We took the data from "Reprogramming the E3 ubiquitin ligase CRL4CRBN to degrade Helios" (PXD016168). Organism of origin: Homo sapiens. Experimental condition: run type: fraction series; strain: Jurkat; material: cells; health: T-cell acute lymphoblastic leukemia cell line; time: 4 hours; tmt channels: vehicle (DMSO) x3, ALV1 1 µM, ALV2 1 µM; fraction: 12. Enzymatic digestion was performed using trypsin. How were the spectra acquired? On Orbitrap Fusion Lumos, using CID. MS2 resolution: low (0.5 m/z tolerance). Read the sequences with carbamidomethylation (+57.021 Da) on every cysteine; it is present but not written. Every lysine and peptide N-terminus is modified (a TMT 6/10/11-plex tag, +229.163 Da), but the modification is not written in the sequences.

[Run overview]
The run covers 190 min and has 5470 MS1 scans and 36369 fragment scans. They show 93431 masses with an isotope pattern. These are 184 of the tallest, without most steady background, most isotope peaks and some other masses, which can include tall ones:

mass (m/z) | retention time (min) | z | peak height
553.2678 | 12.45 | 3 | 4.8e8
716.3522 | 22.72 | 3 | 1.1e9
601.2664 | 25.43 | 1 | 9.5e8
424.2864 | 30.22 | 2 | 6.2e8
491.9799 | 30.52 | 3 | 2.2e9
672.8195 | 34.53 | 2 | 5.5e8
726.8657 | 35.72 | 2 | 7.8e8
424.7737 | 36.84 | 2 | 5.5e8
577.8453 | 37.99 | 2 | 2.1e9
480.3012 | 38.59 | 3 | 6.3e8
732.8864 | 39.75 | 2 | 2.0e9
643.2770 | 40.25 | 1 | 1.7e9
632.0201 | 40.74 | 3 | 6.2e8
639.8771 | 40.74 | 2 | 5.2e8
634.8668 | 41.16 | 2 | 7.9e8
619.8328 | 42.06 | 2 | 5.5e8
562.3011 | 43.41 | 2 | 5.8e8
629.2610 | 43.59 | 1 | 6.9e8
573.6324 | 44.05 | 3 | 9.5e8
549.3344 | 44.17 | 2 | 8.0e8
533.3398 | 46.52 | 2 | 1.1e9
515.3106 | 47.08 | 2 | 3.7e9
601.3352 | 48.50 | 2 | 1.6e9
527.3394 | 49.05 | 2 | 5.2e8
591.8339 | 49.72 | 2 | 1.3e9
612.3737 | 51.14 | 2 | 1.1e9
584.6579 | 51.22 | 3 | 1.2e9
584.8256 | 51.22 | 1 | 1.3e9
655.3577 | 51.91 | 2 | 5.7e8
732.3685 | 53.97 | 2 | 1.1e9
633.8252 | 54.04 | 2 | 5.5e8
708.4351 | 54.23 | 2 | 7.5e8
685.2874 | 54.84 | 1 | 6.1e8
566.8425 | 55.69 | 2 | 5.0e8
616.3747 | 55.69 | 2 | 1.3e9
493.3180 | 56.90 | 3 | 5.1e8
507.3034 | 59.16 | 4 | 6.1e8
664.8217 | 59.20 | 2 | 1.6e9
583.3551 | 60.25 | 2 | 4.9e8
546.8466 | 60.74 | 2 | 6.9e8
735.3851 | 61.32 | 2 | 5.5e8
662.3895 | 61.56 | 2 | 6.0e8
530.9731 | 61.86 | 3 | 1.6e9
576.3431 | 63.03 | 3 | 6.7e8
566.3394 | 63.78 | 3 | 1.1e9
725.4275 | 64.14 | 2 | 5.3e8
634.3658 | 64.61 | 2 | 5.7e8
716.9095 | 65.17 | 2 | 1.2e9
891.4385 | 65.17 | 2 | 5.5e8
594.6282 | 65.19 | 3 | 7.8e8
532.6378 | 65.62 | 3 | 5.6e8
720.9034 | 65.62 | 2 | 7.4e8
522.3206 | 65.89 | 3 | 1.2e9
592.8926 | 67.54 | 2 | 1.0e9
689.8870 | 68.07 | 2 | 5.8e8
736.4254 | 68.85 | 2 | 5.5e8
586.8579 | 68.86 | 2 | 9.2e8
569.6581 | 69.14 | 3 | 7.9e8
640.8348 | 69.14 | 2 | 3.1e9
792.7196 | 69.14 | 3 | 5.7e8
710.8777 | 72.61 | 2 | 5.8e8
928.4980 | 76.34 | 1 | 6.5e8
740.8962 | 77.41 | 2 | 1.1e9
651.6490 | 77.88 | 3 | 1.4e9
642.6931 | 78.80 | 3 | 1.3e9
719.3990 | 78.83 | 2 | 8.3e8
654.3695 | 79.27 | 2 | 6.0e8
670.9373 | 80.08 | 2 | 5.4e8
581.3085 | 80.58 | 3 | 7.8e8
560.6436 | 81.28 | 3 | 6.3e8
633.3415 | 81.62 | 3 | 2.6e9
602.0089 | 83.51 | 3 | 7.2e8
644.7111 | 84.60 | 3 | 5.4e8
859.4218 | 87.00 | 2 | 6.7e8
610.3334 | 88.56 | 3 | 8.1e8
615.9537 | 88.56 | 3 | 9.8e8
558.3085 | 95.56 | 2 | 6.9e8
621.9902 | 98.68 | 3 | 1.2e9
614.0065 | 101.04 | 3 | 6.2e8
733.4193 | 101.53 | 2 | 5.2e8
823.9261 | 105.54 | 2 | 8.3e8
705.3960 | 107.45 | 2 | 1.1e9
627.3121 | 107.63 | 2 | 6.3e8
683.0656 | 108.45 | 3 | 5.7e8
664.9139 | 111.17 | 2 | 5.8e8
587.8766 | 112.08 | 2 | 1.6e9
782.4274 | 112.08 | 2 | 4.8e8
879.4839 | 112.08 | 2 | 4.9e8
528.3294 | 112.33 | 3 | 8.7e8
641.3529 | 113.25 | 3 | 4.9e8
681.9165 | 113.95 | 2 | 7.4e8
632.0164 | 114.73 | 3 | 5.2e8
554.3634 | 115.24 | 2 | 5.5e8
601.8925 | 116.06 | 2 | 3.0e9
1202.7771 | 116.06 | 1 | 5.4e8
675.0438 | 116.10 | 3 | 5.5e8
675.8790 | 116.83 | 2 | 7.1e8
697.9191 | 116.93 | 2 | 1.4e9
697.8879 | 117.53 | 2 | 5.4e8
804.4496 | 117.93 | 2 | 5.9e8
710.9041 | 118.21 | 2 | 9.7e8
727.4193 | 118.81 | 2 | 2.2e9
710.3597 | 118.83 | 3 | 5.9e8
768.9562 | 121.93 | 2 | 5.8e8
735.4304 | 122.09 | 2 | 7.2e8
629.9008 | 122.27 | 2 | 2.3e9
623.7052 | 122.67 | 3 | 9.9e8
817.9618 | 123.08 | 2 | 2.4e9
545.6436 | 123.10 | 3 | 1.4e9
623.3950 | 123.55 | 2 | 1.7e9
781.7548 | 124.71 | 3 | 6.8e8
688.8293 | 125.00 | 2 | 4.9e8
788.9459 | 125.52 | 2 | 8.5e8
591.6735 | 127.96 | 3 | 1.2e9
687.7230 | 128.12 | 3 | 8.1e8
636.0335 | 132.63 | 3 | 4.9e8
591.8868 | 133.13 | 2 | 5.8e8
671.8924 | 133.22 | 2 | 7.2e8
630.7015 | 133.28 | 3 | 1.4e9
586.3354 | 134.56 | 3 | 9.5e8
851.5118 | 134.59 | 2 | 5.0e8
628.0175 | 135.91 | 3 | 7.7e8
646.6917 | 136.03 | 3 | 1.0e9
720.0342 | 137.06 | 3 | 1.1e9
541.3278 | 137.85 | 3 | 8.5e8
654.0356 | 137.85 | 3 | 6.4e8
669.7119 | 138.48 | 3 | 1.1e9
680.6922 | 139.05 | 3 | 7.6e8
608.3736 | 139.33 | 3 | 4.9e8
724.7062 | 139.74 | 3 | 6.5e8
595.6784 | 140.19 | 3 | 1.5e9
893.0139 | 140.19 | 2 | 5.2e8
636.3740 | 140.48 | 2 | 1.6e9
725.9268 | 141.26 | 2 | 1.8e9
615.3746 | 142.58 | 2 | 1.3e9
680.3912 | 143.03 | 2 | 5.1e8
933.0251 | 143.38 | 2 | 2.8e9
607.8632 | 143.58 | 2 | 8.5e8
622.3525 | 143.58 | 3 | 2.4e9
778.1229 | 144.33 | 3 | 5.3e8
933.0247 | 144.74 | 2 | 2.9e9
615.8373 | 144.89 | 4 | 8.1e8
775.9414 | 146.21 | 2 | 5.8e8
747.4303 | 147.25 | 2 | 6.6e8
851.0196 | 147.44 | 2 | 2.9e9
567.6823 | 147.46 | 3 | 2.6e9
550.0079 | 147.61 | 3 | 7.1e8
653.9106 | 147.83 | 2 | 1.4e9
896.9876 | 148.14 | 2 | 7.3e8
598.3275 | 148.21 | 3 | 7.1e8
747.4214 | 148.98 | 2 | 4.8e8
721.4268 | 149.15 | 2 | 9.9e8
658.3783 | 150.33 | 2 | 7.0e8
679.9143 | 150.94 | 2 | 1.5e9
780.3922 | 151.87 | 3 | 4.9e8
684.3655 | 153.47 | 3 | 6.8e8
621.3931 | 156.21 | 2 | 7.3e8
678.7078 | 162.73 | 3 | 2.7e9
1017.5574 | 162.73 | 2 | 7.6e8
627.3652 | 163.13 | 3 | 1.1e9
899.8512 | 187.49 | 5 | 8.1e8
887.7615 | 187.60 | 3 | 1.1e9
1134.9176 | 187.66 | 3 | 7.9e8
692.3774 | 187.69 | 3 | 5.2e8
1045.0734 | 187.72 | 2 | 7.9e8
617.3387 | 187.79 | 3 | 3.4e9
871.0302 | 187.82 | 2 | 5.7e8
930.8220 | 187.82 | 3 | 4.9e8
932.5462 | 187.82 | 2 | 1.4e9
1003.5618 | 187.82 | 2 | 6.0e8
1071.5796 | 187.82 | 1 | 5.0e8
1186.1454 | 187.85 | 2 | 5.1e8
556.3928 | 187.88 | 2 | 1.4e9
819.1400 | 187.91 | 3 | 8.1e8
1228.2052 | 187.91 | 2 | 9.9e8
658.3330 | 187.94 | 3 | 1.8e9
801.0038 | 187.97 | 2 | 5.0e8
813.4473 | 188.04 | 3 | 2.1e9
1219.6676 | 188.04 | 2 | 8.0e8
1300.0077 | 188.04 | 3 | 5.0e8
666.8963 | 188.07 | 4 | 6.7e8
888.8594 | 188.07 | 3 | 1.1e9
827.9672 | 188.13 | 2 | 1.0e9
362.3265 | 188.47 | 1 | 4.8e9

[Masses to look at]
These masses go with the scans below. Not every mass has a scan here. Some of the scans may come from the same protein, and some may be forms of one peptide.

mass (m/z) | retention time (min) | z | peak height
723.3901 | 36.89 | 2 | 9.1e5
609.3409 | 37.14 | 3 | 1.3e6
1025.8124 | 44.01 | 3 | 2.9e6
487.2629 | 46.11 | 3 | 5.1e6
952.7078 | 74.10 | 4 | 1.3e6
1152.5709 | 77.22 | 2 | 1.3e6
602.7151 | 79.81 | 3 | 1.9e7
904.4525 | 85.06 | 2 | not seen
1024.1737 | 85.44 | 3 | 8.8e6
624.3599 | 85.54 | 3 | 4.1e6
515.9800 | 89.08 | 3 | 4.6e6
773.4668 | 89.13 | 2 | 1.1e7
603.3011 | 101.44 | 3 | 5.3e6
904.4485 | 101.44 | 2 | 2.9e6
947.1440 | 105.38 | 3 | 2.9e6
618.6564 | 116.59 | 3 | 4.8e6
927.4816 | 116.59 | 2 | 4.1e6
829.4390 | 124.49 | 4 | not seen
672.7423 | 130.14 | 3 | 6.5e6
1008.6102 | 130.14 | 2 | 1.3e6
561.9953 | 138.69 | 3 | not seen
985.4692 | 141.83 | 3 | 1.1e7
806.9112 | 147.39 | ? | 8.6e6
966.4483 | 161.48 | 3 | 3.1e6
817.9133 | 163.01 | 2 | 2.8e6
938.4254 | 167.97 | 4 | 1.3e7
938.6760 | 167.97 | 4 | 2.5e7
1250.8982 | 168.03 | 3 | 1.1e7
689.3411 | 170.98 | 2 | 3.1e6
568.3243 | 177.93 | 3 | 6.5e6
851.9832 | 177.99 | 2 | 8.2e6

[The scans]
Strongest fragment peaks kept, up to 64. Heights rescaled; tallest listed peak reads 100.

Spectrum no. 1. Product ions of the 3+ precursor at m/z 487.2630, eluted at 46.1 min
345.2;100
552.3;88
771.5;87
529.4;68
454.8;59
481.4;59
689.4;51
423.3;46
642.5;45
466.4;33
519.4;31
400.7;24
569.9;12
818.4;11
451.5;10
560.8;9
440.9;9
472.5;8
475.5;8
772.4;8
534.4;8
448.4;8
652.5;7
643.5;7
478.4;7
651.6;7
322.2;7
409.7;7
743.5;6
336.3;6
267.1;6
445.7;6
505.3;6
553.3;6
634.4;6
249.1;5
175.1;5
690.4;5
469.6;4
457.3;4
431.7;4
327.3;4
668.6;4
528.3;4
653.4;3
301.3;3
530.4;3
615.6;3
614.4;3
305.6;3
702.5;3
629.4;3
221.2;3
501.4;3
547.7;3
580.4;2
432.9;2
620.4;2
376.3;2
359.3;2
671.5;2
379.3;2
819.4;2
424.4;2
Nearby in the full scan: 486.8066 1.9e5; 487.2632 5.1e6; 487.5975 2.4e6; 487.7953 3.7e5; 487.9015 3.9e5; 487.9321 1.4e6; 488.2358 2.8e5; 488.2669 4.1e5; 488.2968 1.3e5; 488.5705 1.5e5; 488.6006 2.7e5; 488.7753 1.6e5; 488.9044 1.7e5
Proposed sequence: AVELEHETFR - 99%
Matched peaks:
m/z 175.1: y1
m/z 301.3: b1
m/z 322.2: y2
m/z 345.2: y5 2+
m/z 400.7: y6-H2O 2+
m/z 409.7: y6 2+
m/z 423.3: y3
m/z 424.4: y3 isotope
m/z 454.8: b6 2+
m/z 466.4: y7 2+
m/z 481.4: parent-H2O 3+
m/z 501.4: a3
m/z 519.4: b7 2+
m/z 529.4: b3
m/z 530.4: b3 isotope
m/z 534.4: y4-H2O
m/z 552.3: y4
m/z 553.3: y4 isotope
m/z 560.8: b8-H2O 2+
m/z 569.9: b8 2+
m/z 580.4: y9 2+
m/z 642.5: b4
m/z 689.4: y5
m/z 690.4: y5 isotope
m/z 771.5: b5
m/z 772.4: b5 isotope
m/z 818.4: y6
m/z 819.4: y6 isotope

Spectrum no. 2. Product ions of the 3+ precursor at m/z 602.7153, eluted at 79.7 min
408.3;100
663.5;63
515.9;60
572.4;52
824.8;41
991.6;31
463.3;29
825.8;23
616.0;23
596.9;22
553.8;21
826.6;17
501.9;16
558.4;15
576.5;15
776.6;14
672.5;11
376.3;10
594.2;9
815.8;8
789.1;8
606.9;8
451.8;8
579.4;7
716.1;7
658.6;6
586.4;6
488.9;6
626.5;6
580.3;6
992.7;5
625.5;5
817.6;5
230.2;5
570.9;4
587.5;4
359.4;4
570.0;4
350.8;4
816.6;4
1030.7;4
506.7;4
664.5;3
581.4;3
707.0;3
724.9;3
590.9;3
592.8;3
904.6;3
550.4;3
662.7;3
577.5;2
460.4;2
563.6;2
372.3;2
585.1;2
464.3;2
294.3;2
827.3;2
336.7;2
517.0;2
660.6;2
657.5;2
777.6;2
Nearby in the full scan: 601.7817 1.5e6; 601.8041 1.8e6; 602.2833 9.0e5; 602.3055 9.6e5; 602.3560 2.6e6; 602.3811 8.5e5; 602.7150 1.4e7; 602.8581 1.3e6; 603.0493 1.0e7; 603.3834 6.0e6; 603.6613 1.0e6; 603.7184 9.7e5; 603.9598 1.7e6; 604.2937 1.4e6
Proposed sequence: KLDSQISLSK - 99%
Matched peaks:
m/z 350.8: b2 2+
m/z 376.3: y1
m/z 408.3: b3 2+
m/z 451.8: b4 2+
m/z 463.3: y2
m/z 464.3: y2 isotope
m/z 515.9: b5 2+
m/z 553.8: y8 2+
m/z 558.4: y3-H2O
m/z 572.4: b6 2+
m/z 576.5: y3
m/z 577.5: y3 isotope
m/z 596.9: parent-H2O 3+
m/z 606.9: b7-H2O 2+
m/z 616.0: b7 2+
m/z 663.5: y4
m/z 664.5: y4 isotope
m/z 672.5: a2 or b8 2+
m/z 716.1: b9 2+
m/z 776.6: y5
m/z 777.6: y5 isotope
m/z 904.6: y6
m/z 991.6: y7
m/z 992.7: y7 isotope
m/z 1030.7: b5

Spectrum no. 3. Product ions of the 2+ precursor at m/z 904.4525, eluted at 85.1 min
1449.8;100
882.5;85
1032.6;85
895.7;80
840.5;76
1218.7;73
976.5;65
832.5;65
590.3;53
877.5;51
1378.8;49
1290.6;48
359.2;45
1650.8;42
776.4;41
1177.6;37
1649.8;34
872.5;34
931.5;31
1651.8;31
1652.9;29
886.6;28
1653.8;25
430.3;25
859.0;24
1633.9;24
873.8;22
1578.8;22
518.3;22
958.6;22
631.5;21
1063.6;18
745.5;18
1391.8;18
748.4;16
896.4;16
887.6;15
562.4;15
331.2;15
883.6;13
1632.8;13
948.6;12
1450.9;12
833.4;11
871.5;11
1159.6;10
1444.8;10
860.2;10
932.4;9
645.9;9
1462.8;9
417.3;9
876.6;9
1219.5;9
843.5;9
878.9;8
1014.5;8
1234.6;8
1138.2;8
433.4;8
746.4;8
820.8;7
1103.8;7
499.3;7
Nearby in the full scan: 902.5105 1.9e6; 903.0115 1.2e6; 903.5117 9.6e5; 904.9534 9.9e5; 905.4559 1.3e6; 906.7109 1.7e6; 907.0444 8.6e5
Proposed sequence: EACWTVSNITAGNR - 99%
Matched peaks:
m/z 331.2: a1
m/z 359.2: b1
m/z 417.3: y4
m/z 430.3: b2
m/z 518.3: y5
m/z 562.4: a3
m/z 590.3: b3
m/z 631.5: y6
m/z 745.5: y7
m/z 746.4: y7 isotope
m/z 748.4: a4
m/z 776.4: b4
m/z 832.5: y8
m/z 833.4: y8 isotope
m/z 877.5: b5
m/z 895.7: parent-H2O 2+
m/z 931.5: y9
m/z 932.4: y9 isotope
m/z 948.6: a6
m/z 958.6: b6-H2O
m/z 976.5: b6
m/z 1014.5: y10-H2O
m/z 1032.6: y10
m/z 1063.6: b7
m/z 1159.6: b8-H2O
m/z 1177.6: b8
m/z 1218.7: y11
m/z 1219.5: y11 isotope
m/z 1290.6: b9
m/z 1378.8: y12
m/z 1391.8: b10
m/z 1444.8: b11-H2O
m/z 1449.8: y13
m/z 1450.9: y13 isotope
m/z 1462.8: b11
m/z 1633.9: b13

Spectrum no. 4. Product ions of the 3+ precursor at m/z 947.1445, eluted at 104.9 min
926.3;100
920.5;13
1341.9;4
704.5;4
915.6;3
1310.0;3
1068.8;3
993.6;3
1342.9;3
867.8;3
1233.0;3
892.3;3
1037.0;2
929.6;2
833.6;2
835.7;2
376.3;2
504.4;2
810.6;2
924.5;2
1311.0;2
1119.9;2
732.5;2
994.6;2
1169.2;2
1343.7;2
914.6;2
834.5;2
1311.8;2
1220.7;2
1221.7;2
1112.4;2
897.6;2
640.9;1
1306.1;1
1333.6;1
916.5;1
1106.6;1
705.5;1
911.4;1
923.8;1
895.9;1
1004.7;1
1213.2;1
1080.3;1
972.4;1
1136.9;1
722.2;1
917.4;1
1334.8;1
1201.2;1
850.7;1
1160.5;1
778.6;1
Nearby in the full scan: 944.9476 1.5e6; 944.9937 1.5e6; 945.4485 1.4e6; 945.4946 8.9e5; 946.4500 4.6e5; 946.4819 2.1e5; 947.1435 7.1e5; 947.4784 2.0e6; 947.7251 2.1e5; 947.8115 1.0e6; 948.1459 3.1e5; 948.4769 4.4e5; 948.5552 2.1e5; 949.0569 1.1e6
Proposed sequence: GEM[+15.9949]SRPGEVCSALNLCESLQK - 90%
Matched peaks:
m/z 376.3: y1
m/z 504.4: y2
m/z 704.5: y4
m/z 705.5: y4 isotope
m/z 810.6: b13 2+
m/z 833.6: y5
m/z 993.6: y6
m/z 994.6: y6 isotope
m/z 1068.8: b17 2+
m/z 1233.0: b20 2+

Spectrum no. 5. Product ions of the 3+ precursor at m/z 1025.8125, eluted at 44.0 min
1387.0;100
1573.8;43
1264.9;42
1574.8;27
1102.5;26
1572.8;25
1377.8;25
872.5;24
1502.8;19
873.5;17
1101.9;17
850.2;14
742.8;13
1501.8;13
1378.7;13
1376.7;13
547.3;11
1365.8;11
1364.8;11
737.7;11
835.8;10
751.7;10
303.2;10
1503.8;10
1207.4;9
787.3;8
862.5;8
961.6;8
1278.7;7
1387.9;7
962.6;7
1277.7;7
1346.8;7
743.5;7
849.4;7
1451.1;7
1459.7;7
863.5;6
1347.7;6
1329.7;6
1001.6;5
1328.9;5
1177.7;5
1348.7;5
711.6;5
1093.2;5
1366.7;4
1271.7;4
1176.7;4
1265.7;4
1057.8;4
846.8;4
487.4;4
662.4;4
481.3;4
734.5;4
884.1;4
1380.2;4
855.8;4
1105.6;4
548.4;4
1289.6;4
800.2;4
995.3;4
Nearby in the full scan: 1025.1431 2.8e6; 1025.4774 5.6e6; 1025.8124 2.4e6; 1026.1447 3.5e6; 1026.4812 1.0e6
Proposed sequence: SGLSCQVGSATSHPVSCQEPIDEDQR at M+2 - 55%; SGLSCQVGSATSHPVSCQ[+0.9840]EPIDEDQR at M+1 - 40%
A deamidated peptide is hard to tell from a heavier isotope of the unmodified one.
Matched peaks (first sequence):
m/z 303.2: y2
m/z 487.4: b3
m/z 547.3: y4
m/z 548.4: y4 isotope
m/z 662.4: y5
m/z 734.5: b5
m/z 742.8: b13-H2O 2+ or b13-NH3 2+
m/z 751.7: b13 2+
m/z 787.3: y13 2+
m/z 800.2: b14 2+
m/z 849.4: b15 2+
m/z 862.5: b6
m/z 872.5: y7
m/z 884.1: b16-H2O 2+
m/z 961.6: b7
m/z 1101.9: b19 2+
m/z 1105.6: b9
m/z 1176.7: b10
m/z 1271.7: y10-H2O
m/z 1277.7: b11
m/z 1289.6: y10
m/z 1328.9: b23 2+
m/z 1346.8: b12-H2O
m/z 1364.8: b12
m/z 1365.8: b12 isotope
m/z 1376.7: y11
m/z 1501.8: b13
m/z 1572.8: y13

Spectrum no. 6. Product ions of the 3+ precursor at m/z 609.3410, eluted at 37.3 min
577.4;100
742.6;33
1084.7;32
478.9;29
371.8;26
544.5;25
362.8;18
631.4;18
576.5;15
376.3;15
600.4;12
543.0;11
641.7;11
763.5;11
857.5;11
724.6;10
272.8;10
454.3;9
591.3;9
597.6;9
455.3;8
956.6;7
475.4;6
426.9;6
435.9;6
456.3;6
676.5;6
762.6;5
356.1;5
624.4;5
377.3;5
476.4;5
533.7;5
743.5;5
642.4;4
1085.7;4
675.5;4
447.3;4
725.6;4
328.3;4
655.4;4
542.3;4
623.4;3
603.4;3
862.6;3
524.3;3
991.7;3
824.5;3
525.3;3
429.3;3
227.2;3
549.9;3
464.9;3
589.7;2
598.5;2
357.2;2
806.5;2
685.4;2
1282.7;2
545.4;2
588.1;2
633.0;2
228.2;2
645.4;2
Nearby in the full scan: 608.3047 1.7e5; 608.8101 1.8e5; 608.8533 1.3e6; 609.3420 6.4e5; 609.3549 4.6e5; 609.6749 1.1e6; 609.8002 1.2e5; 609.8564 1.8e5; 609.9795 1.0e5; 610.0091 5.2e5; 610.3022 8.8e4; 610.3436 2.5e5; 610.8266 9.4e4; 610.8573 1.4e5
Proposed sequence: DQGTPEVQPTPAK - 99%
Matched peaks:
m/z 272.8: y3 2+
m/z 371.8: y5 2+
m/z 376.3: y1
m/z 377.3: y1 isotope
m/z 435.9: y6 2+
m/z 447.3: y2
m/z 478.9: b7 2+
m/z 543.0: b8 2+
m/z 544.5: y3
m/z 545.4: y3 isotope
m/z 549.9: y8 2+
m/z 591.3: b9 2+
m/z 631.4: b4
m/z 633.0: b10-H2O 2+
m/z 641.7: b10 2+
m/z 645.4: y4
m/z 724.6: y5-H2O
m/z 742.6: y5
m/z 743.5: y5 isotope
m/z 857.5: b6
m/z 956.6: b7
m/z 1084.7: b8
m/z 1085.7: b8 isotope
m/z 1282.7: b10

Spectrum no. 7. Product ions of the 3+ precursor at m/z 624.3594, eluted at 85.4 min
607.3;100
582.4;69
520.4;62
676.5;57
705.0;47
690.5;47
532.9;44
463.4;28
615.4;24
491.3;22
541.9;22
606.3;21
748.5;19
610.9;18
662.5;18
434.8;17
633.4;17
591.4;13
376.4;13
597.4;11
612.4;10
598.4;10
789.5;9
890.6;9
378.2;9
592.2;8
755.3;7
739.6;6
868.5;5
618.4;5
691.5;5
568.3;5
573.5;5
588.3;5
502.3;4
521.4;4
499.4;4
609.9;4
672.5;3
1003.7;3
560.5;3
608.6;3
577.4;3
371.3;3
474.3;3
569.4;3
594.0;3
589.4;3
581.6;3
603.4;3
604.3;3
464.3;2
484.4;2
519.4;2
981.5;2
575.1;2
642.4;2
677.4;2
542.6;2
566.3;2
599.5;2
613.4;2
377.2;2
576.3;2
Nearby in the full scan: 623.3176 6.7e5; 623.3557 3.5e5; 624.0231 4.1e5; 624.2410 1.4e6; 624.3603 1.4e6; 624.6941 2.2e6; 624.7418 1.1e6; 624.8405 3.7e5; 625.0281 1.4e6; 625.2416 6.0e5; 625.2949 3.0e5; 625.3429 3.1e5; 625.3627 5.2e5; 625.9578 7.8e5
Proposed sequence: EDGSHILTVGIGSK - 99%
Matched peaks:
m/z 376.4: y1
m/z 377.2: y1 isotope
m/z 378.2: b5 2+
m/z 434.8: b6 2+
m/z 463.4: y2
m/z 464.3: y2 isotope
m/z 474.3: b2
m/z 491.3: b7 2+
m/z 520.4: y3
m/z 521.4: y3 isotope
m/z 532.9: b8-H2O 2+
m/z 541.9: b8 2+
m/z 582.4: b9-H2O 2+
m/z 591.4: b9 2+
m/z 610.9: b10-H2O 2+
m/z 618.4: b4
m/z 633.4: y4
m/z 672.5: y5-H2O
m/z 676.5: b11 2+
m/z 690.5: y5
m/z 691.5: y5 isotope
m/z 705.0: b12 2+
m/z 789.5: y6
m/z 868.5: b6
m/z 890.6: y7
m/z 981.5: b7
m/z 1003.7: y8

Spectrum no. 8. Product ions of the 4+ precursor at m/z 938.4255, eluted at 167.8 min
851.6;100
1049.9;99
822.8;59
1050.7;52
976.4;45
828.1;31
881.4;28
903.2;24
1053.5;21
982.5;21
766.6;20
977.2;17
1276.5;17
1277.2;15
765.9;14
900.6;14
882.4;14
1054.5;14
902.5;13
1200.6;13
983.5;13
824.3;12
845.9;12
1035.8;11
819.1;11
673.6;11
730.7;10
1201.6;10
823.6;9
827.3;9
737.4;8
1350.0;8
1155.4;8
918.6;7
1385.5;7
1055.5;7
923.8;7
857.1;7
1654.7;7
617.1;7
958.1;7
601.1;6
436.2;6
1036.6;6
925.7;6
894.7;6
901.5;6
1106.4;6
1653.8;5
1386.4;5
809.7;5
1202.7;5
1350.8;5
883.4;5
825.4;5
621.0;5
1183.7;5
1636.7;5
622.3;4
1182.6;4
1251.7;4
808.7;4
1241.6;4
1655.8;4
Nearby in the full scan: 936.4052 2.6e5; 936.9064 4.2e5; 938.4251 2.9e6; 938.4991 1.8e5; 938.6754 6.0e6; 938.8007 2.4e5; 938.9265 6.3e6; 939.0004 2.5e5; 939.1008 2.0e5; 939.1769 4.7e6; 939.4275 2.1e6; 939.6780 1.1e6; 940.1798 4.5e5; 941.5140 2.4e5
Proposed sequence: QTFTGHESDINAICFFPNGNAFATGSDDATCR - 99%
Matched peaks:
m/z 436.2: y3
m/z 622.3: y5
m/z 673.6: b10 2+
m/z 730.7: b11 2+
m/z 737.4: y6
m/z 765.9: b12 2+
m/z 822.8: b13 2+
m/z 824.3: y7
m/z 825.4: y7 isotope
m/z 827.3: y16 2+
m/z 881.4: y8
m/z 882.4: y8 isotope
m/z 902.5: b14 2+
m/z 976.4: b15 2+
m/z 982.5: y9
m/z 983.5: y9 isotope
m/z 1049.9: b16 2+
m/z 1053.5: y10
m/z 1182.6: y11-H2O
m/z 1183.7: b19 2+
m/z 1200.6: y11
m/z 1201.6: y11 isotope
m/z 1276.5: b21 2+
m/z 1350.0: b22 2+
m/z 1636.7: y16-NH3
m/z 1653.8: y16
m/z 1654.7: y16 isotope

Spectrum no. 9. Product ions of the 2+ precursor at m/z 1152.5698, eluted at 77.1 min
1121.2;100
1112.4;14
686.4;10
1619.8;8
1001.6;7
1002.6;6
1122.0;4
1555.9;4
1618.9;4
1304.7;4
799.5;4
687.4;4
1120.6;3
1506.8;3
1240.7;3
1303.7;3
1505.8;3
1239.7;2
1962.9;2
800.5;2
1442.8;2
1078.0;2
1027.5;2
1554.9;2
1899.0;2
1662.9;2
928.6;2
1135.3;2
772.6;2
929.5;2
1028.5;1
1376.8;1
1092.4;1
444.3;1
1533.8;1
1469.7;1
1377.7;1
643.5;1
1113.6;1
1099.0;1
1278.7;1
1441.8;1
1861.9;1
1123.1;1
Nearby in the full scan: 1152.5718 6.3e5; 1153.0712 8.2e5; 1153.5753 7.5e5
Proposed sequence: ITAQENDM[+15.9949]EVELPAAANSR - 90%
Matched peaks:
m/z 444.3: b2
m/z 643.5: b4
m/z 686.4: y7
m/z 687.4: y7 isotope
m/z 772.6: b5
m/z 799.5: y8
m/z 800.5: y8 isotope
m/z 1001.6: b7
m/z 1002.6: b7 isotope
m/z 1120.6: a8
m/z 1303.7: y12
m/z 1376.8: b10
m/z 1377.7: b10 isotope
m/z 1505.8: b11
m/z 1618.9: b12

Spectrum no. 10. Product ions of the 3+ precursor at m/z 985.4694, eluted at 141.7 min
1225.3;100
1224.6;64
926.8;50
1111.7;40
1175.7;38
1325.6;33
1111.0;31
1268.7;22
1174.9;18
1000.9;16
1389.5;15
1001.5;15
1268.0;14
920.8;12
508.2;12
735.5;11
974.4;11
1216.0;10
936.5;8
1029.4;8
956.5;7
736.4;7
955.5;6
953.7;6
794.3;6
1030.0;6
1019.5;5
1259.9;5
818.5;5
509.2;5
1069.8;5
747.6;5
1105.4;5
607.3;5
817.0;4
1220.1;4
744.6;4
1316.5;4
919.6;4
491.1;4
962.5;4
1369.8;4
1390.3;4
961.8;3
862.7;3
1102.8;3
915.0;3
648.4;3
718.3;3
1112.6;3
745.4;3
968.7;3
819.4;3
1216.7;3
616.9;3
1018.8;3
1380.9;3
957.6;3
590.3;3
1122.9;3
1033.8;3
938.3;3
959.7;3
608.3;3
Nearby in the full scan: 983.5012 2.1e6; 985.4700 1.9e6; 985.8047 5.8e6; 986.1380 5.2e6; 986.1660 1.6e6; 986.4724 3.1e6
Proposed sequence: FVTAVATGGPDNQVHFEGYQVSNQC - 99%
Matched peaks:
m/z 508.2: y4
m/z 509.2: y4 isotope
m/z 590.3: y5-NH3
m/z 607.3: y5
m/z 648.4: b4
m/z 718.3: y6-NH3
m/z 735.5: y6
m/z 736.4: y6 isotope
m/z 744.6: b13 2+
m/z 747.6: b5
m/z 818.5: b6
m/z 819.4: b6 isotope
m/z 862.7: b15 2+
m/z 919.6: b7
m/z 955.5: y8
m/z 1000.9: b17 2+
m/z 1033.8: b9
m/z 1111.0: b19 2+
m/z 1174.9: b20 2+
m/z 1216.0: b21-NH3 2+
m/z 1224.6: b21 2+
m/z 1268.0: b22 2+

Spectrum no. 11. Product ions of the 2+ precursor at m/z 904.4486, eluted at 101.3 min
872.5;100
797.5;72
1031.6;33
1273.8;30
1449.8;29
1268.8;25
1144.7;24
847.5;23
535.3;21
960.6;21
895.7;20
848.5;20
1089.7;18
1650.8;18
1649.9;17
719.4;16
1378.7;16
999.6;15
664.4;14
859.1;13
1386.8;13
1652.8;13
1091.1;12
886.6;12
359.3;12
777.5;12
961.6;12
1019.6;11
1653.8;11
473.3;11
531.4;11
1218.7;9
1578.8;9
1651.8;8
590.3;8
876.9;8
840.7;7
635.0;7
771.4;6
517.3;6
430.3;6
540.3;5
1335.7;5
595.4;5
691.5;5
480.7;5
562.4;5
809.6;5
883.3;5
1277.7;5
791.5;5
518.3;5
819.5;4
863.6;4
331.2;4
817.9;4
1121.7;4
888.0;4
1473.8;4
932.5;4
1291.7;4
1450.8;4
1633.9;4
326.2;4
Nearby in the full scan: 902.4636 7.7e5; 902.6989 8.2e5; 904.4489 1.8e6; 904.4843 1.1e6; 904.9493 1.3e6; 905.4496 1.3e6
Proposed sequence: EACEQLAIELSCR - 99%
Matched peaks:
m/z 331.2: a1
m/z 359.3: b1
m/z 430.3: b2
m/z 517.3: y4-H2O
m/z 535.3: y4
m/z 562.4: a3
m/z 590.3: b3
m/z 664.4: y5
m/z 691.5: a4
m/z 719.4: b4
m/z 777.5: y6
m/z 819.5: a5
m/z 847.5: b5
m/z 848.5: y7
m/z 895.7: parent-H2O 2+
m/z 932.5: a6
m/z 960.6: b6
m/z 961.6: y8
m/z 1031.6: b7
m/z 1089.7: y9
m/z 1144.7: b8
m/z 1218.7: y10
m/z 1273.8: b9
m/z 1378.7: y11
m/z 1386.8: b10
m/z 1449.8: y12
m/z 1450.8: y12 isotope
m/z 1473.8: b11
m/z 1633.9: b12

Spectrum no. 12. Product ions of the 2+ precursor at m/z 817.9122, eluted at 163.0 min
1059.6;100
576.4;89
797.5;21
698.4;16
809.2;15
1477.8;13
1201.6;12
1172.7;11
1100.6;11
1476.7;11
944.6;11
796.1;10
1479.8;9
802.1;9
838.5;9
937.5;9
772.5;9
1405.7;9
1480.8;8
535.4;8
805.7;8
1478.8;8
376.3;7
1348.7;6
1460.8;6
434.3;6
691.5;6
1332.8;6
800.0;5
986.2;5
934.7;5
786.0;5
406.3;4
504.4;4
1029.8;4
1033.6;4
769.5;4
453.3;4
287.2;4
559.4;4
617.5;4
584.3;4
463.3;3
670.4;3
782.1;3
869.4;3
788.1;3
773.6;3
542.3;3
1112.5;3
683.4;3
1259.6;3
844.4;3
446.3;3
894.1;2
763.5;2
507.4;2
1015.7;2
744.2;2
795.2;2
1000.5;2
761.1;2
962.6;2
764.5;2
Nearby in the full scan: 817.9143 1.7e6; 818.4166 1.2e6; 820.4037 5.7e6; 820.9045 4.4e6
Proposed sequence: GFTYVFDLCQR - 99%
Matched peaks:
m/z 287.2: b1
m/z 406.3: a2
m/z 434.3: b2
m/z 446.3: y3-NH3
m/z 463.3: y3
m/z 507.4: a3
m/z 535.4: b3
m/z 559.4: y4-NH3
m/z 576.4: y4
m/z 670.4: a4
m/z 691.5: y5
m/z 698.4: b4
m/z 769.5: a5
m/z 797.5: b5
m/z 809.2: parent-H2O 2+
m/z 838.5: y6
m/z 937.5: y7
m/z 944.6: b6
m/z 1059.6: b7
m/z 1100.6: y8
m/z 1172.7: b8
m/z 1201.6: y9
m/z 1332.8: b9
m/z 1348.7: y10
m/z 1460.8: b10

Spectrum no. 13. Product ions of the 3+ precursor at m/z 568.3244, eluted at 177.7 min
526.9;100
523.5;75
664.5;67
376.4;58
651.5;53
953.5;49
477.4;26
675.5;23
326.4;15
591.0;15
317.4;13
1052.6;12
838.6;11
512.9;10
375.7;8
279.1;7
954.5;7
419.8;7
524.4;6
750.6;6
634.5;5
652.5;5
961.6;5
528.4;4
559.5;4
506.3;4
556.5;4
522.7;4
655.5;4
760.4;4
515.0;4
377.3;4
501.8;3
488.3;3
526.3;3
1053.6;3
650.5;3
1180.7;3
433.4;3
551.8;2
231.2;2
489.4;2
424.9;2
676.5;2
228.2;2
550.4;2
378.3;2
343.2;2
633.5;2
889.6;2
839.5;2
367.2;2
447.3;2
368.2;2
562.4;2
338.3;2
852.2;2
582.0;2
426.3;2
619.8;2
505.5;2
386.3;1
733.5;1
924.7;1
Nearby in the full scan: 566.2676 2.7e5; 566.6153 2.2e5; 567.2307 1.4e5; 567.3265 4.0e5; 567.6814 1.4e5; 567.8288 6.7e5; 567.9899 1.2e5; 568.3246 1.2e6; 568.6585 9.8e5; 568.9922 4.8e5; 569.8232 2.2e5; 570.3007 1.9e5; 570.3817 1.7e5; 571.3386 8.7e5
Proposed sequence: ANLFYDVQFK - 99%
Matched peaks:
m/z 317.4: y3-H2O 2+
m/z 326.4: y3 2+
m/z 375.7: y4 2+
m/z 376.4: y1
m/z 377.3: y1 isotope
m/z 419.8: b5 2+
m/z 433.4: y5 2+
m/z 477.4: b6 2+
m/z 515.0: y6 2+
m/z 523.5: y2
m/z 524.4: y2 isotope
m/z 526.9: b7 2+
m/z 528.4: b3
m/z 591.0: b8 2+
m/z 633.5: y3-H2O
m/z 634.5: y3-NH3
m/z 651.5: y3
m/z 652.5: y3 isotope
m/z 655.5: b9-H2O 2+
m/z 664.5: b9 2+
m/z 675.5: b4
m/z 676.5: b4 isotope
m/z 750.6: y4
m/z 838.6: b5
m/z 839.5: b5 isotope
m/z 953.5: b6
m/z 954.5: b6 isotope
m/z 1052.6: b7
m/z 1053.6: b7 isotope
m/z 1180.7: b8

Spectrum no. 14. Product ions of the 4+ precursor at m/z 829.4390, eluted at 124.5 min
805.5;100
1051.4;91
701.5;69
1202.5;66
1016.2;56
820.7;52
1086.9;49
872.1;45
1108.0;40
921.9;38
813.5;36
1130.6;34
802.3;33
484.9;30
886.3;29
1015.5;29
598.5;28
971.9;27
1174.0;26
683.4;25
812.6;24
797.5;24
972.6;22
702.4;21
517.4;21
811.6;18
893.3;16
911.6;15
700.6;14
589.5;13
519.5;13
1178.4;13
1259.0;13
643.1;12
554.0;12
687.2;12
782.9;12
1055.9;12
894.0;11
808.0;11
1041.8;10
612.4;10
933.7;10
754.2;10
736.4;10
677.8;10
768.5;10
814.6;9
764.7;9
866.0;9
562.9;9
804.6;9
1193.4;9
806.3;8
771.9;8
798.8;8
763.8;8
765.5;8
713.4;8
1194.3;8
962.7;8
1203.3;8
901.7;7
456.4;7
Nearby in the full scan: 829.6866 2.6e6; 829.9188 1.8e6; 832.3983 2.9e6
Proposed sequence: SLSPSPLGSSAASTALERPSFLSQ[+0.9840]TGHGVSR - 70%; SLSPSPLGSSAASTALERPSFLSQTGHGVSR at M+1 - 20%
A deamidated peptide is hard to tell from a heavier isotope of the unmodified one.
Matched peaks (first sequence):
m/z 517.4: b3
m/z 612.4: y6
m/z 683.4: b5-H2O
m/z 701.5: b5
m/z 702.4: b5 isotope
m/z 713.4: y7
m/z 802.3: y24 3+
m/z 872.1: y26 3+
m/z 911.6: b7
m/z 921.9: y17 2+
m/z 933.7: y28 3+
m/z 971.9: b18 2+
m/z 972.6: y18 2+
m/z 1016.2: y19 2+
m/z 1051.4: y20 2+
m/z 1086.9: y21 2+
m/z 1130.6: y22 2+
m/z 1174.0: y23 2+
m/z 1202.5: y24 2+
m/z 1259.0: y25 2+

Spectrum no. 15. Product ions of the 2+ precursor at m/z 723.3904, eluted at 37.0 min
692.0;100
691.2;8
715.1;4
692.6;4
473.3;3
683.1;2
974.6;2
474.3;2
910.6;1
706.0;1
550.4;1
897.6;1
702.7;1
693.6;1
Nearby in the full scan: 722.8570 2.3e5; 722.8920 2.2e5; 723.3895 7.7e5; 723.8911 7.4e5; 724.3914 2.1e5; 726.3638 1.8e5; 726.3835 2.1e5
Proposed sequence: QDM[+15.9949]YLSSK - 90%
Matched peaks:
m/z 473.3: b2
m/z 550.4: y3

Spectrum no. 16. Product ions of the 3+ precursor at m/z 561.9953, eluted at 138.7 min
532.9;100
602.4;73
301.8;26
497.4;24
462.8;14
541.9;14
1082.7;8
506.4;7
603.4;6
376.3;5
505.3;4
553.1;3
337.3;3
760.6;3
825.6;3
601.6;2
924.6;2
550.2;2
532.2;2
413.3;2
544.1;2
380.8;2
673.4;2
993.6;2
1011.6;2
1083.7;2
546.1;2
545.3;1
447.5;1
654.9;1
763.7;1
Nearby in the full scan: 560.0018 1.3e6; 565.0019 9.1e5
Proposed sequence: LTFYAVSAPEK - 99%
Matched peaks:
m/z 301.8: y3 2+
m/z 337.3: y4 2+
m/z 376.3: y1
m/z 462.8: b6 2+
m/z 497.4: b7-H2O 2+
m/z 505.3: y2
m/z 506.4: b7 2+
m/z 532.9: b8-H2O 2+
m/z 541.9: b8 2+
m/z 602.4: y3
m/z 603.4: y3 isotope
m/z 760.6: y5
m/z 825.6: b5
m/z 924.6: b6
m/z 1011.6: b7
m/z 1082.7: b8
m/z 1083.7: b8 isotope

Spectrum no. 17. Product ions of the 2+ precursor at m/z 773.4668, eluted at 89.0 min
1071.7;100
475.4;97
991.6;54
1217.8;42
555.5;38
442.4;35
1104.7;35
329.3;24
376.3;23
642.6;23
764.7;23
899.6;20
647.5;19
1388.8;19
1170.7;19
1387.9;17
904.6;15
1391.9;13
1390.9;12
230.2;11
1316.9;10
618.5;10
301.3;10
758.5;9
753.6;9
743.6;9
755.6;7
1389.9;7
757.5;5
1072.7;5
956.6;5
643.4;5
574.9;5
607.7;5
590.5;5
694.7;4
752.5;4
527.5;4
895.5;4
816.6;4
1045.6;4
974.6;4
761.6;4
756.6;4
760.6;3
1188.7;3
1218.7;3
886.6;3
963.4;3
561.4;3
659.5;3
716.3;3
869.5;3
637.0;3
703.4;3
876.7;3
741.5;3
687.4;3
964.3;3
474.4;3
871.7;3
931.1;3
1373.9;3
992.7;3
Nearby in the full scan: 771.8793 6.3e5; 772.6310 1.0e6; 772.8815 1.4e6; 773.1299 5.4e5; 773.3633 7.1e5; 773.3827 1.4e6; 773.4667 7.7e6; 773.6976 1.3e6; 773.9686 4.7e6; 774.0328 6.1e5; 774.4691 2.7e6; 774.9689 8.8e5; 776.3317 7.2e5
Proposed sequence: VLLSEQGDVK - 99%
Matched peaks:
m/z 301.3: a1
m/z 329.3: b1
m/z 376.3: y1
m/z 442.4: b2
m/z 475.4: y2
m/z 527.5: a3
m/z 555.5: b3
m/z 590.5: y3
m/z 642.6: b4
m/z 643.4: b4 isotope
m/z 647.5: y4
m/z 743.6: a5
m/z 753.6: b5-H2O
m/z 757.5: y5-H2O
m/z 758.5: y5-NH3
m/z 764.7: parent-H2O 2+
m/z 871.7: a6
m/z 886.6: y6-H2O
m/z 899.6: b6
m/z 904.6: y6
m/z 956.6: b7
m/z 974.6: y7-NH3
m/z 991.6: y7
m/z 992.7: y7 isotope
m/z 1071.7: b8
m/z 1072.7: b8 isotope
m/z 1104.7: y8
m/z 1170.7: b9
m/z 1217.8: y9
m/z 1218.7: y9 isotope

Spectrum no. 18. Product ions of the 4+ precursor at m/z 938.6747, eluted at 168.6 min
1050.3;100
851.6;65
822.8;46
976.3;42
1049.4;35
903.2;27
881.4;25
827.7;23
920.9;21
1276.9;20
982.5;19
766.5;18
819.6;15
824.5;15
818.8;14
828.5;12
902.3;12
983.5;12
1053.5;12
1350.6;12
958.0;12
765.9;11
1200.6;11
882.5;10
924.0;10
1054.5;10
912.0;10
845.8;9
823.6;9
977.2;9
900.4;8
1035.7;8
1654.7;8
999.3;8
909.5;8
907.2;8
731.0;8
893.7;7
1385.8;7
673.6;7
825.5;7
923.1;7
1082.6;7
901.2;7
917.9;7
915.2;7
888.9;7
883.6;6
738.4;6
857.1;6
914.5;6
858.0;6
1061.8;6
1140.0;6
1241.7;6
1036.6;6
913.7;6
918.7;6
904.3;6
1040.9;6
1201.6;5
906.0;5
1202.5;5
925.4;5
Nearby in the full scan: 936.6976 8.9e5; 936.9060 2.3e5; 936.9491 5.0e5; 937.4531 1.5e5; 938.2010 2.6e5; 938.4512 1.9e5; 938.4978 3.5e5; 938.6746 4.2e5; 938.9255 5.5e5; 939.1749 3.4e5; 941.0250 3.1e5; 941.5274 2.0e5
Proposed sequence: QTFTGHESDINAICFFPNGNAFATGSDDATCR at M+1 - 50%; QTFTGHESDINAICFFPN[+0.9840]GNAFATGSDDATCR - 20%; QTFTGHESDIN[+0.9840]AICFFPNGNAFATGSDDATCR - 5%; Q[+0.9840]TFTGHESDINAICFFPNGNAFATGSDDATCR - 5%
Matched peaks (first sequence):
m/z 765.9: b12 2+
m/z 822.8: b13 2+
m/z 824.5: y7
m/z 825.5: y7 isotope
m/z 827.7: y16 2+
m/z 881.4: y8
m/z 882.5: y8 isotope
m/z 976.3: b15 2+
m/z 982.5: y9
m/z 983.5: y9 isotope
m/z 1049.4: y29 3+ or b16 2+
m/z 1053.5: y10
m/z 1200.6: y11
m/z 1201.6: y11 isotope
m/z 1385.8: y13

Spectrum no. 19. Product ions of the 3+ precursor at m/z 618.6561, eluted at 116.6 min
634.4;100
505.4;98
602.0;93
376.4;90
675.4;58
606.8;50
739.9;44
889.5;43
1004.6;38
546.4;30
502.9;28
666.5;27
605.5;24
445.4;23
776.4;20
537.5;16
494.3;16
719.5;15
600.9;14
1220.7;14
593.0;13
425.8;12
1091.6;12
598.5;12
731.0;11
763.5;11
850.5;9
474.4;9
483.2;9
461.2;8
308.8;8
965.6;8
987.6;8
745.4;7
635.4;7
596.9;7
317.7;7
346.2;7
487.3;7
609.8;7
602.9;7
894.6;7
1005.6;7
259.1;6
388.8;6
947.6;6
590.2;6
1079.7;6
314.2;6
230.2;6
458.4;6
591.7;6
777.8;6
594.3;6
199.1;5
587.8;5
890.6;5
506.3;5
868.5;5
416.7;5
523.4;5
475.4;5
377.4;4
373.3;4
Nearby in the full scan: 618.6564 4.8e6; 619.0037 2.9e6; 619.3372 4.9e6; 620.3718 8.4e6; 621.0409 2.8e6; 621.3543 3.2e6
Proposed sequence: DLFNGLDSEEEK - 99%
Matched peaks:
m/z 317.7: y3 2+
m/z 376.4: y1
m/z 377.4: y1 isotope
m/z 425.8: y5 2+
m/z 445.4: b6 2+
m/z 458.4: b2
m/z 474.4: y6-H2O 2+
m/z 483.2: y6 2+
m/z 487.3: y2-H2O
m/z 502.9: b7 2+
m/z 505.4: y2
m/z 506.3: y2 isotope
m/z 537.5: b8-H2O 2+
m/z 546.4: b8 2+
m/z 602.0: b9-H2O 2+
m/z 605.5: b3
m/z 634.4: y3
m/z 635.4: y3 isotope
m/z 666.5: b10-H2O 2+
m/z 675.4: b10 2+
m/z 719.5: b4
m/z 731.0: b11-H2O 2+
m/z 739.9: b11 2+
m/z 745.4: y4-H2O
m/z 763.5: y4
m/z 776.4: b5
m/z 850.5: y5
m/z 889.5: b6
m/z 890.6: b6 isotope
m/z 947.6: y6-H2O
m/z 965.6: y6
m/z 1004.6: b7
m/z 1005.6: b7 isotope
m/z 1091.6: b8
m/z 1220.7: b9

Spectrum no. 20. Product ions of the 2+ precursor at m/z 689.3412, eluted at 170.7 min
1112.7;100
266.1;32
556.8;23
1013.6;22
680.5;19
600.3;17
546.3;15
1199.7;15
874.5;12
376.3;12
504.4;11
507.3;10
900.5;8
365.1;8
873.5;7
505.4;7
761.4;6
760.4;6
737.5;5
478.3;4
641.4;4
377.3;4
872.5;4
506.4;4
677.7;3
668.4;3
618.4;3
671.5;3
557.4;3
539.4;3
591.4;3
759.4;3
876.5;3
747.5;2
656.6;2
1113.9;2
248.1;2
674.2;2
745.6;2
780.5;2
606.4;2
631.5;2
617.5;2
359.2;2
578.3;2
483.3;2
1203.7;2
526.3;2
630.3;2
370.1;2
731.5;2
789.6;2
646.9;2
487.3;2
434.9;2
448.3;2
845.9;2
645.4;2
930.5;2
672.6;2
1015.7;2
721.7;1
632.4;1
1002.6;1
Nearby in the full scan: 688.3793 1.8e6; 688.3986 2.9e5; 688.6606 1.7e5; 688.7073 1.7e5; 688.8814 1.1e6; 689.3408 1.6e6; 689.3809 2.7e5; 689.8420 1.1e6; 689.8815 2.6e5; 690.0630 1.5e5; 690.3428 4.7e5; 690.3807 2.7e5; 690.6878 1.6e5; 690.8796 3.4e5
Proposed sequence: FATGMYLVSC - 99%
Matched peaks:
m/z 248.1: y2-H2O
m/z 266.1: y2
m/z 365.1: y3
m/z 377.3: b1
m/z 478.3: y4
m/z 606.4: b4
m/z 641.4: y5
m/z 680.5: parent-H2O 2+
m/z 737.5: b5
m/z 872.5: a6
m/z 900.5: b6
m/z 1013.6: b7
m/z 1112.7: b8
m/z 1113.9: b8 isotope
m/z 1199.7: b9

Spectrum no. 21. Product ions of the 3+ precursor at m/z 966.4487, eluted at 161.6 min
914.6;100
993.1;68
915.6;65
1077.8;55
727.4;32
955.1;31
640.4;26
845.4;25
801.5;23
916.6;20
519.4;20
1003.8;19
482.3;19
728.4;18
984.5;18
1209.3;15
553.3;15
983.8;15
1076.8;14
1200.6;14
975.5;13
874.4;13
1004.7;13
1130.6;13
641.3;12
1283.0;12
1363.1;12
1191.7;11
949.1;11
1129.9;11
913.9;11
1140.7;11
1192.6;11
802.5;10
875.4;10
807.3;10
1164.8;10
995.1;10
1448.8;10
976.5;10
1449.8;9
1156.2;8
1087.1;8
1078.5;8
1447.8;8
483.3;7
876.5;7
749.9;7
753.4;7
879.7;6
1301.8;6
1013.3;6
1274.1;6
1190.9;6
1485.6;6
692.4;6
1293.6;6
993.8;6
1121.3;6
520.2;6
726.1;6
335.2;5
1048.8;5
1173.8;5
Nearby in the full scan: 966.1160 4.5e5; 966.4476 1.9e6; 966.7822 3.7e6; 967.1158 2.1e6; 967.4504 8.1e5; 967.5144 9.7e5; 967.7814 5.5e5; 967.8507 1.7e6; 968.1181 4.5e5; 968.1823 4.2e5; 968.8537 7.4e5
Proposed sequence: STTPGGALPECFGTTDTTFSSAFCR - 99%
Matched peaks:
m/z 335.2: y2
m/z 482.3: y3
m/z 483.3: y3 isotope
m/z 519.4: b3
m/z 520.2: b3 isotope
m/z 553.3: y4
m/z 640.4: y5
m/z 641.3: y5 isotope
m/z 726.1: y13 2+
m/z 727.4: y6
m/z 728.4: y6 isotope
m/z 801.5: b7
m/z 802.5: b7 isotope
m/z 874.4: y7
m/z 879.7: y15 2+
m/z 914.6: b8
m/z 915.6: b8 isotope
m/z 975.5: y8
m/z 976.5: y8 isotope
m/z 1003.8: b18-H2O 2+
m/z 1129.9: b20 2+
m/z 1140.7: b10
m/z 1191.7: y10
m/z 1192.6: y10 isotope
m/z 1447.8: b12

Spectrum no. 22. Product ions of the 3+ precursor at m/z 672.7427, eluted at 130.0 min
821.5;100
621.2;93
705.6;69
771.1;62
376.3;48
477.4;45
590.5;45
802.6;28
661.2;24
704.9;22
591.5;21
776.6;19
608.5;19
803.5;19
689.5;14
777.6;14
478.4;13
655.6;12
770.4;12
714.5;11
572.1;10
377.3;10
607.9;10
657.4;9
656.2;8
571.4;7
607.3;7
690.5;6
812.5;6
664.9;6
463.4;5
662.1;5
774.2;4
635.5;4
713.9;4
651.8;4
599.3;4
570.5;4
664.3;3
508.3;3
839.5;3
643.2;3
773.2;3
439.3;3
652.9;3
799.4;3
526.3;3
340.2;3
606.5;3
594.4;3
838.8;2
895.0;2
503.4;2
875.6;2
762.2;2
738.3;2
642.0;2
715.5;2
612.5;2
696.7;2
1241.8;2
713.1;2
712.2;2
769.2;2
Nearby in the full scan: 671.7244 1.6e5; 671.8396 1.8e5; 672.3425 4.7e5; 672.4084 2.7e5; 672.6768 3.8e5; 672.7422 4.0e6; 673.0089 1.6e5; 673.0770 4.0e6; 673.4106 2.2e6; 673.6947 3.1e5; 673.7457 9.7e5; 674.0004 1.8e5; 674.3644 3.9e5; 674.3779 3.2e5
Proposed sequence: TTASVLPNQVSVITK - 99%
Matched peaks:
m/z 376.3: y1
m/z 377.3: y1 isotope
m/z 477.4: y2
m/z 478.4: y2 isotope
m/z 503.4: b3
m/z 571.4: b9 2+
m/z 590.5: y3
m/z 591.5: y3 isotope
m/z 607.9: y9 2+
m/z 621.2: b10 2+
m/z 655.6: b11-H2O 2+ or y10-H2O 2+
m/z 689.5: y4
m/z 690.5: y4 isotope
m/z 704.9: b12-H2O 2+ or y11-H2O 2+
m/z 770.4: b13 2+
m/z 776.6: y5
m/z 802.6: b6
m/z 803.5: b6 isotope
m/z 875.6: y6

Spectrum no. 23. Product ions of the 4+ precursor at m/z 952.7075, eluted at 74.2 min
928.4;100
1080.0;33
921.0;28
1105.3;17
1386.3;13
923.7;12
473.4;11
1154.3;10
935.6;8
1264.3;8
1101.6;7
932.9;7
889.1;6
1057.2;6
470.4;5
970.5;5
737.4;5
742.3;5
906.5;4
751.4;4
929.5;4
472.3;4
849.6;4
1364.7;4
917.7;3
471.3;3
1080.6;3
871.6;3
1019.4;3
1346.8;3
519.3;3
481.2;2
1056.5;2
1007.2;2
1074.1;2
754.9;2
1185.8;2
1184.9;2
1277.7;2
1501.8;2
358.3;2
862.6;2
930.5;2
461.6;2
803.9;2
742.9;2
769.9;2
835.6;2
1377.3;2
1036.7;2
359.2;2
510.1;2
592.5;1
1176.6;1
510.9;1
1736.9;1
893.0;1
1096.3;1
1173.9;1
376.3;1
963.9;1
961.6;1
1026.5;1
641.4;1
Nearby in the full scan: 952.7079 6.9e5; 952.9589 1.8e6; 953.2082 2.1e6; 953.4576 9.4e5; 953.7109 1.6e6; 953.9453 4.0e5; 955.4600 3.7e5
Proposed sequence: SGLSCQVGSATSHPVSCQEPIDEDQRIS[+79.9663]PK - 95%
Matched peaks:
m/z 473.4: y2
m/z 519.3: y6 2+
m/z 751.4: b13 2+
m/z 754.9: y11-H3PO4 2+
m/z 849.6: b15 2+
m/z 923.7: y13-H2O 2+
m/z 928.4: parent-H3PO4 4+
m/z 1007.2: y15-H3PO4 2+
m/z 1080.0: b28-H3PO4 3+
m/z 1101.6: b19 2+
m/z 1105.3: y17-H3PO4 2+ or y16 2+
m/z 1154.3: y17 2+
m/z 1264.3: b22 2+
m/z 1364.7: b12
m/z 1386.3: b24 2+

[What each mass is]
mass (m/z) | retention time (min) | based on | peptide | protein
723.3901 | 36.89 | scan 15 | QDM[+15.9949]YLSSK | DMXL1
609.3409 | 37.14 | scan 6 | DQGTPEVQPTPAK | RECQL5
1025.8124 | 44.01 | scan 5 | SGLSCQVGSATSHPVSCQEPIDEDQR at M+2 (uncertain) | CEP192
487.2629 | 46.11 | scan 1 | AVELEHETFR | RECQL5
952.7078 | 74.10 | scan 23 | SGLSCQVGSATSHPVSCQEPIDEDQRIS[+79.9663]PK | CEP192
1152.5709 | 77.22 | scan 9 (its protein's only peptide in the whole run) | ITAQENDM[+15.9949]EVELPAAANSR | KIF2C (rests on one peptide)
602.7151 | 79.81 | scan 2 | KLDSQISLSK | LYSMD1
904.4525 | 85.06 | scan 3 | EACWTVSNITAGNR | KPNA5
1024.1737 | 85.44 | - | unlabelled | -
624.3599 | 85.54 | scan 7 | EDGSHILTVGIGSK | DMXL1
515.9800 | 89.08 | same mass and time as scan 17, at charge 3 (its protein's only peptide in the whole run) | VLLSEQGDVK | STK25 (or a close relative) (rests on one peptide)
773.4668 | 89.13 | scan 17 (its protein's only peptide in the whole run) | VLLSEQGDVK | STK25 (or a close relative) (rests on one peptide)
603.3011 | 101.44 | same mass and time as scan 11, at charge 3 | EACEQLAIELSCR | RECQL5
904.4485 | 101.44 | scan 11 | EACEQLAIELSCR | RECQL5
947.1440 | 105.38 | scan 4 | GEM[+15.9949]SRPGEVCSALNLCESLQK | PSAP
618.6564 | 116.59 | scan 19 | DLFNGLDSEEEK | LYSMD1
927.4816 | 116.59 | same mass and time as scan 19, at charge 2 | DLFNGLDSEEEK | LYSMD1
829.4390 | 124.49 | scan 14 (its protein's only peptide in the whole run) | SLSPSPLGSSAASTALERPSFLSQ[+0.9840]TGHGVSR (uncertain) | FCHO1 (rests on one peptide)
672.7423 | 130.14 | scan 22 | TTASVLPNQVSVITK | ICE1
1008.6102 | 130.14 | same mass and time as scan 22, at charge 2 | TTASVLPNQVSVITK | ICE1
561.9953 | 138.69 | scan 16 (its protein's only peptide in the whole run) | LTFYAVSAPEK | EFR3A (rests on one peptide)
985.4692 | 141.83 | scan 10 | FVTAVATGGPDNQVHFEGYQVSNQC | NPLOC4
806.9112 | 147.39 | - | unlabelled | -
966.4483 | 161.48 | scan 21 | STTPGGALPECFGTTDTTFSSAFCR | ICE1
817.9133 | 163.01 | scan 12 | GFTYVFDLCQR | DMXL1
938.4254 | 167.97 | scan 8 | QTFTGHESDINAICFFPNGNAFATGSDDATCR | GNB1
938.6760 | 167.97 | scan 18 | QTFTGHESDINAICFFPNGNAFATGSDDATCR at M+1 (modification uncertain) | GNB1
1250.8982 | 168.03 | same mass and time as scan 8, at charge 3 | QTFTGHESDINAICFFPNGNAFATGSDDATCR | GNB1
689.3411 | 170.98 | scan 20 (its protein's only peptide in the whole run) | FATGMYLVSC | FCHO1 (rests on one peptide)
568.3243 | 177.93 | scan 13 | ANLFYDVQFK | RECQL5
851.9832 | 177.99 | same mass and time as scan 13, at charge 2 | ANLFYDVQFK | RECQL5

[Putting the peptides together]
- Scans 1, 6, 11 and 13: 4 peptides of ATP-dependent DNA helicase Q5 (RECQL5, O94762). These scans cover residues 223-232, 270-282, 580-589 and 836-848 of its 991 residues.
- Scans 2 and 19: 2 peptides of LysM and putative peptidoglycan-binding domain-containing protein 1 (LYSMD1, Q96S90). These scans cover residues 92-103 and 160-169 of its 227 residues.
- Scans 5 and 23: 2 peptides of Centrosomal protein of 192 kDa (CEP192, Q8TEP8). These scans cover residues 1173-1202 of its 2537 residues.
- Scans 7, 12 and 15: 3 peptides of DmX-like protein 1 (DMXL1, Q9Y485). These scans cover residues 1122-1129, 1148-1161 and 2908-2918 of its 3027 residues.
- Scans 14 and 20: 2 peptides of F-BAR domain only protein 1 (FCHO1, O14526). These scans cover residues 583-613 and 880-889 of its 889 residues.
- Scans 21 and 22: 2 peptides of Little elongation complex subunit 1 (ICE1, Q9Y2F5). These scans cover residues 849-863 and 1053-1077 of its 2266 residues.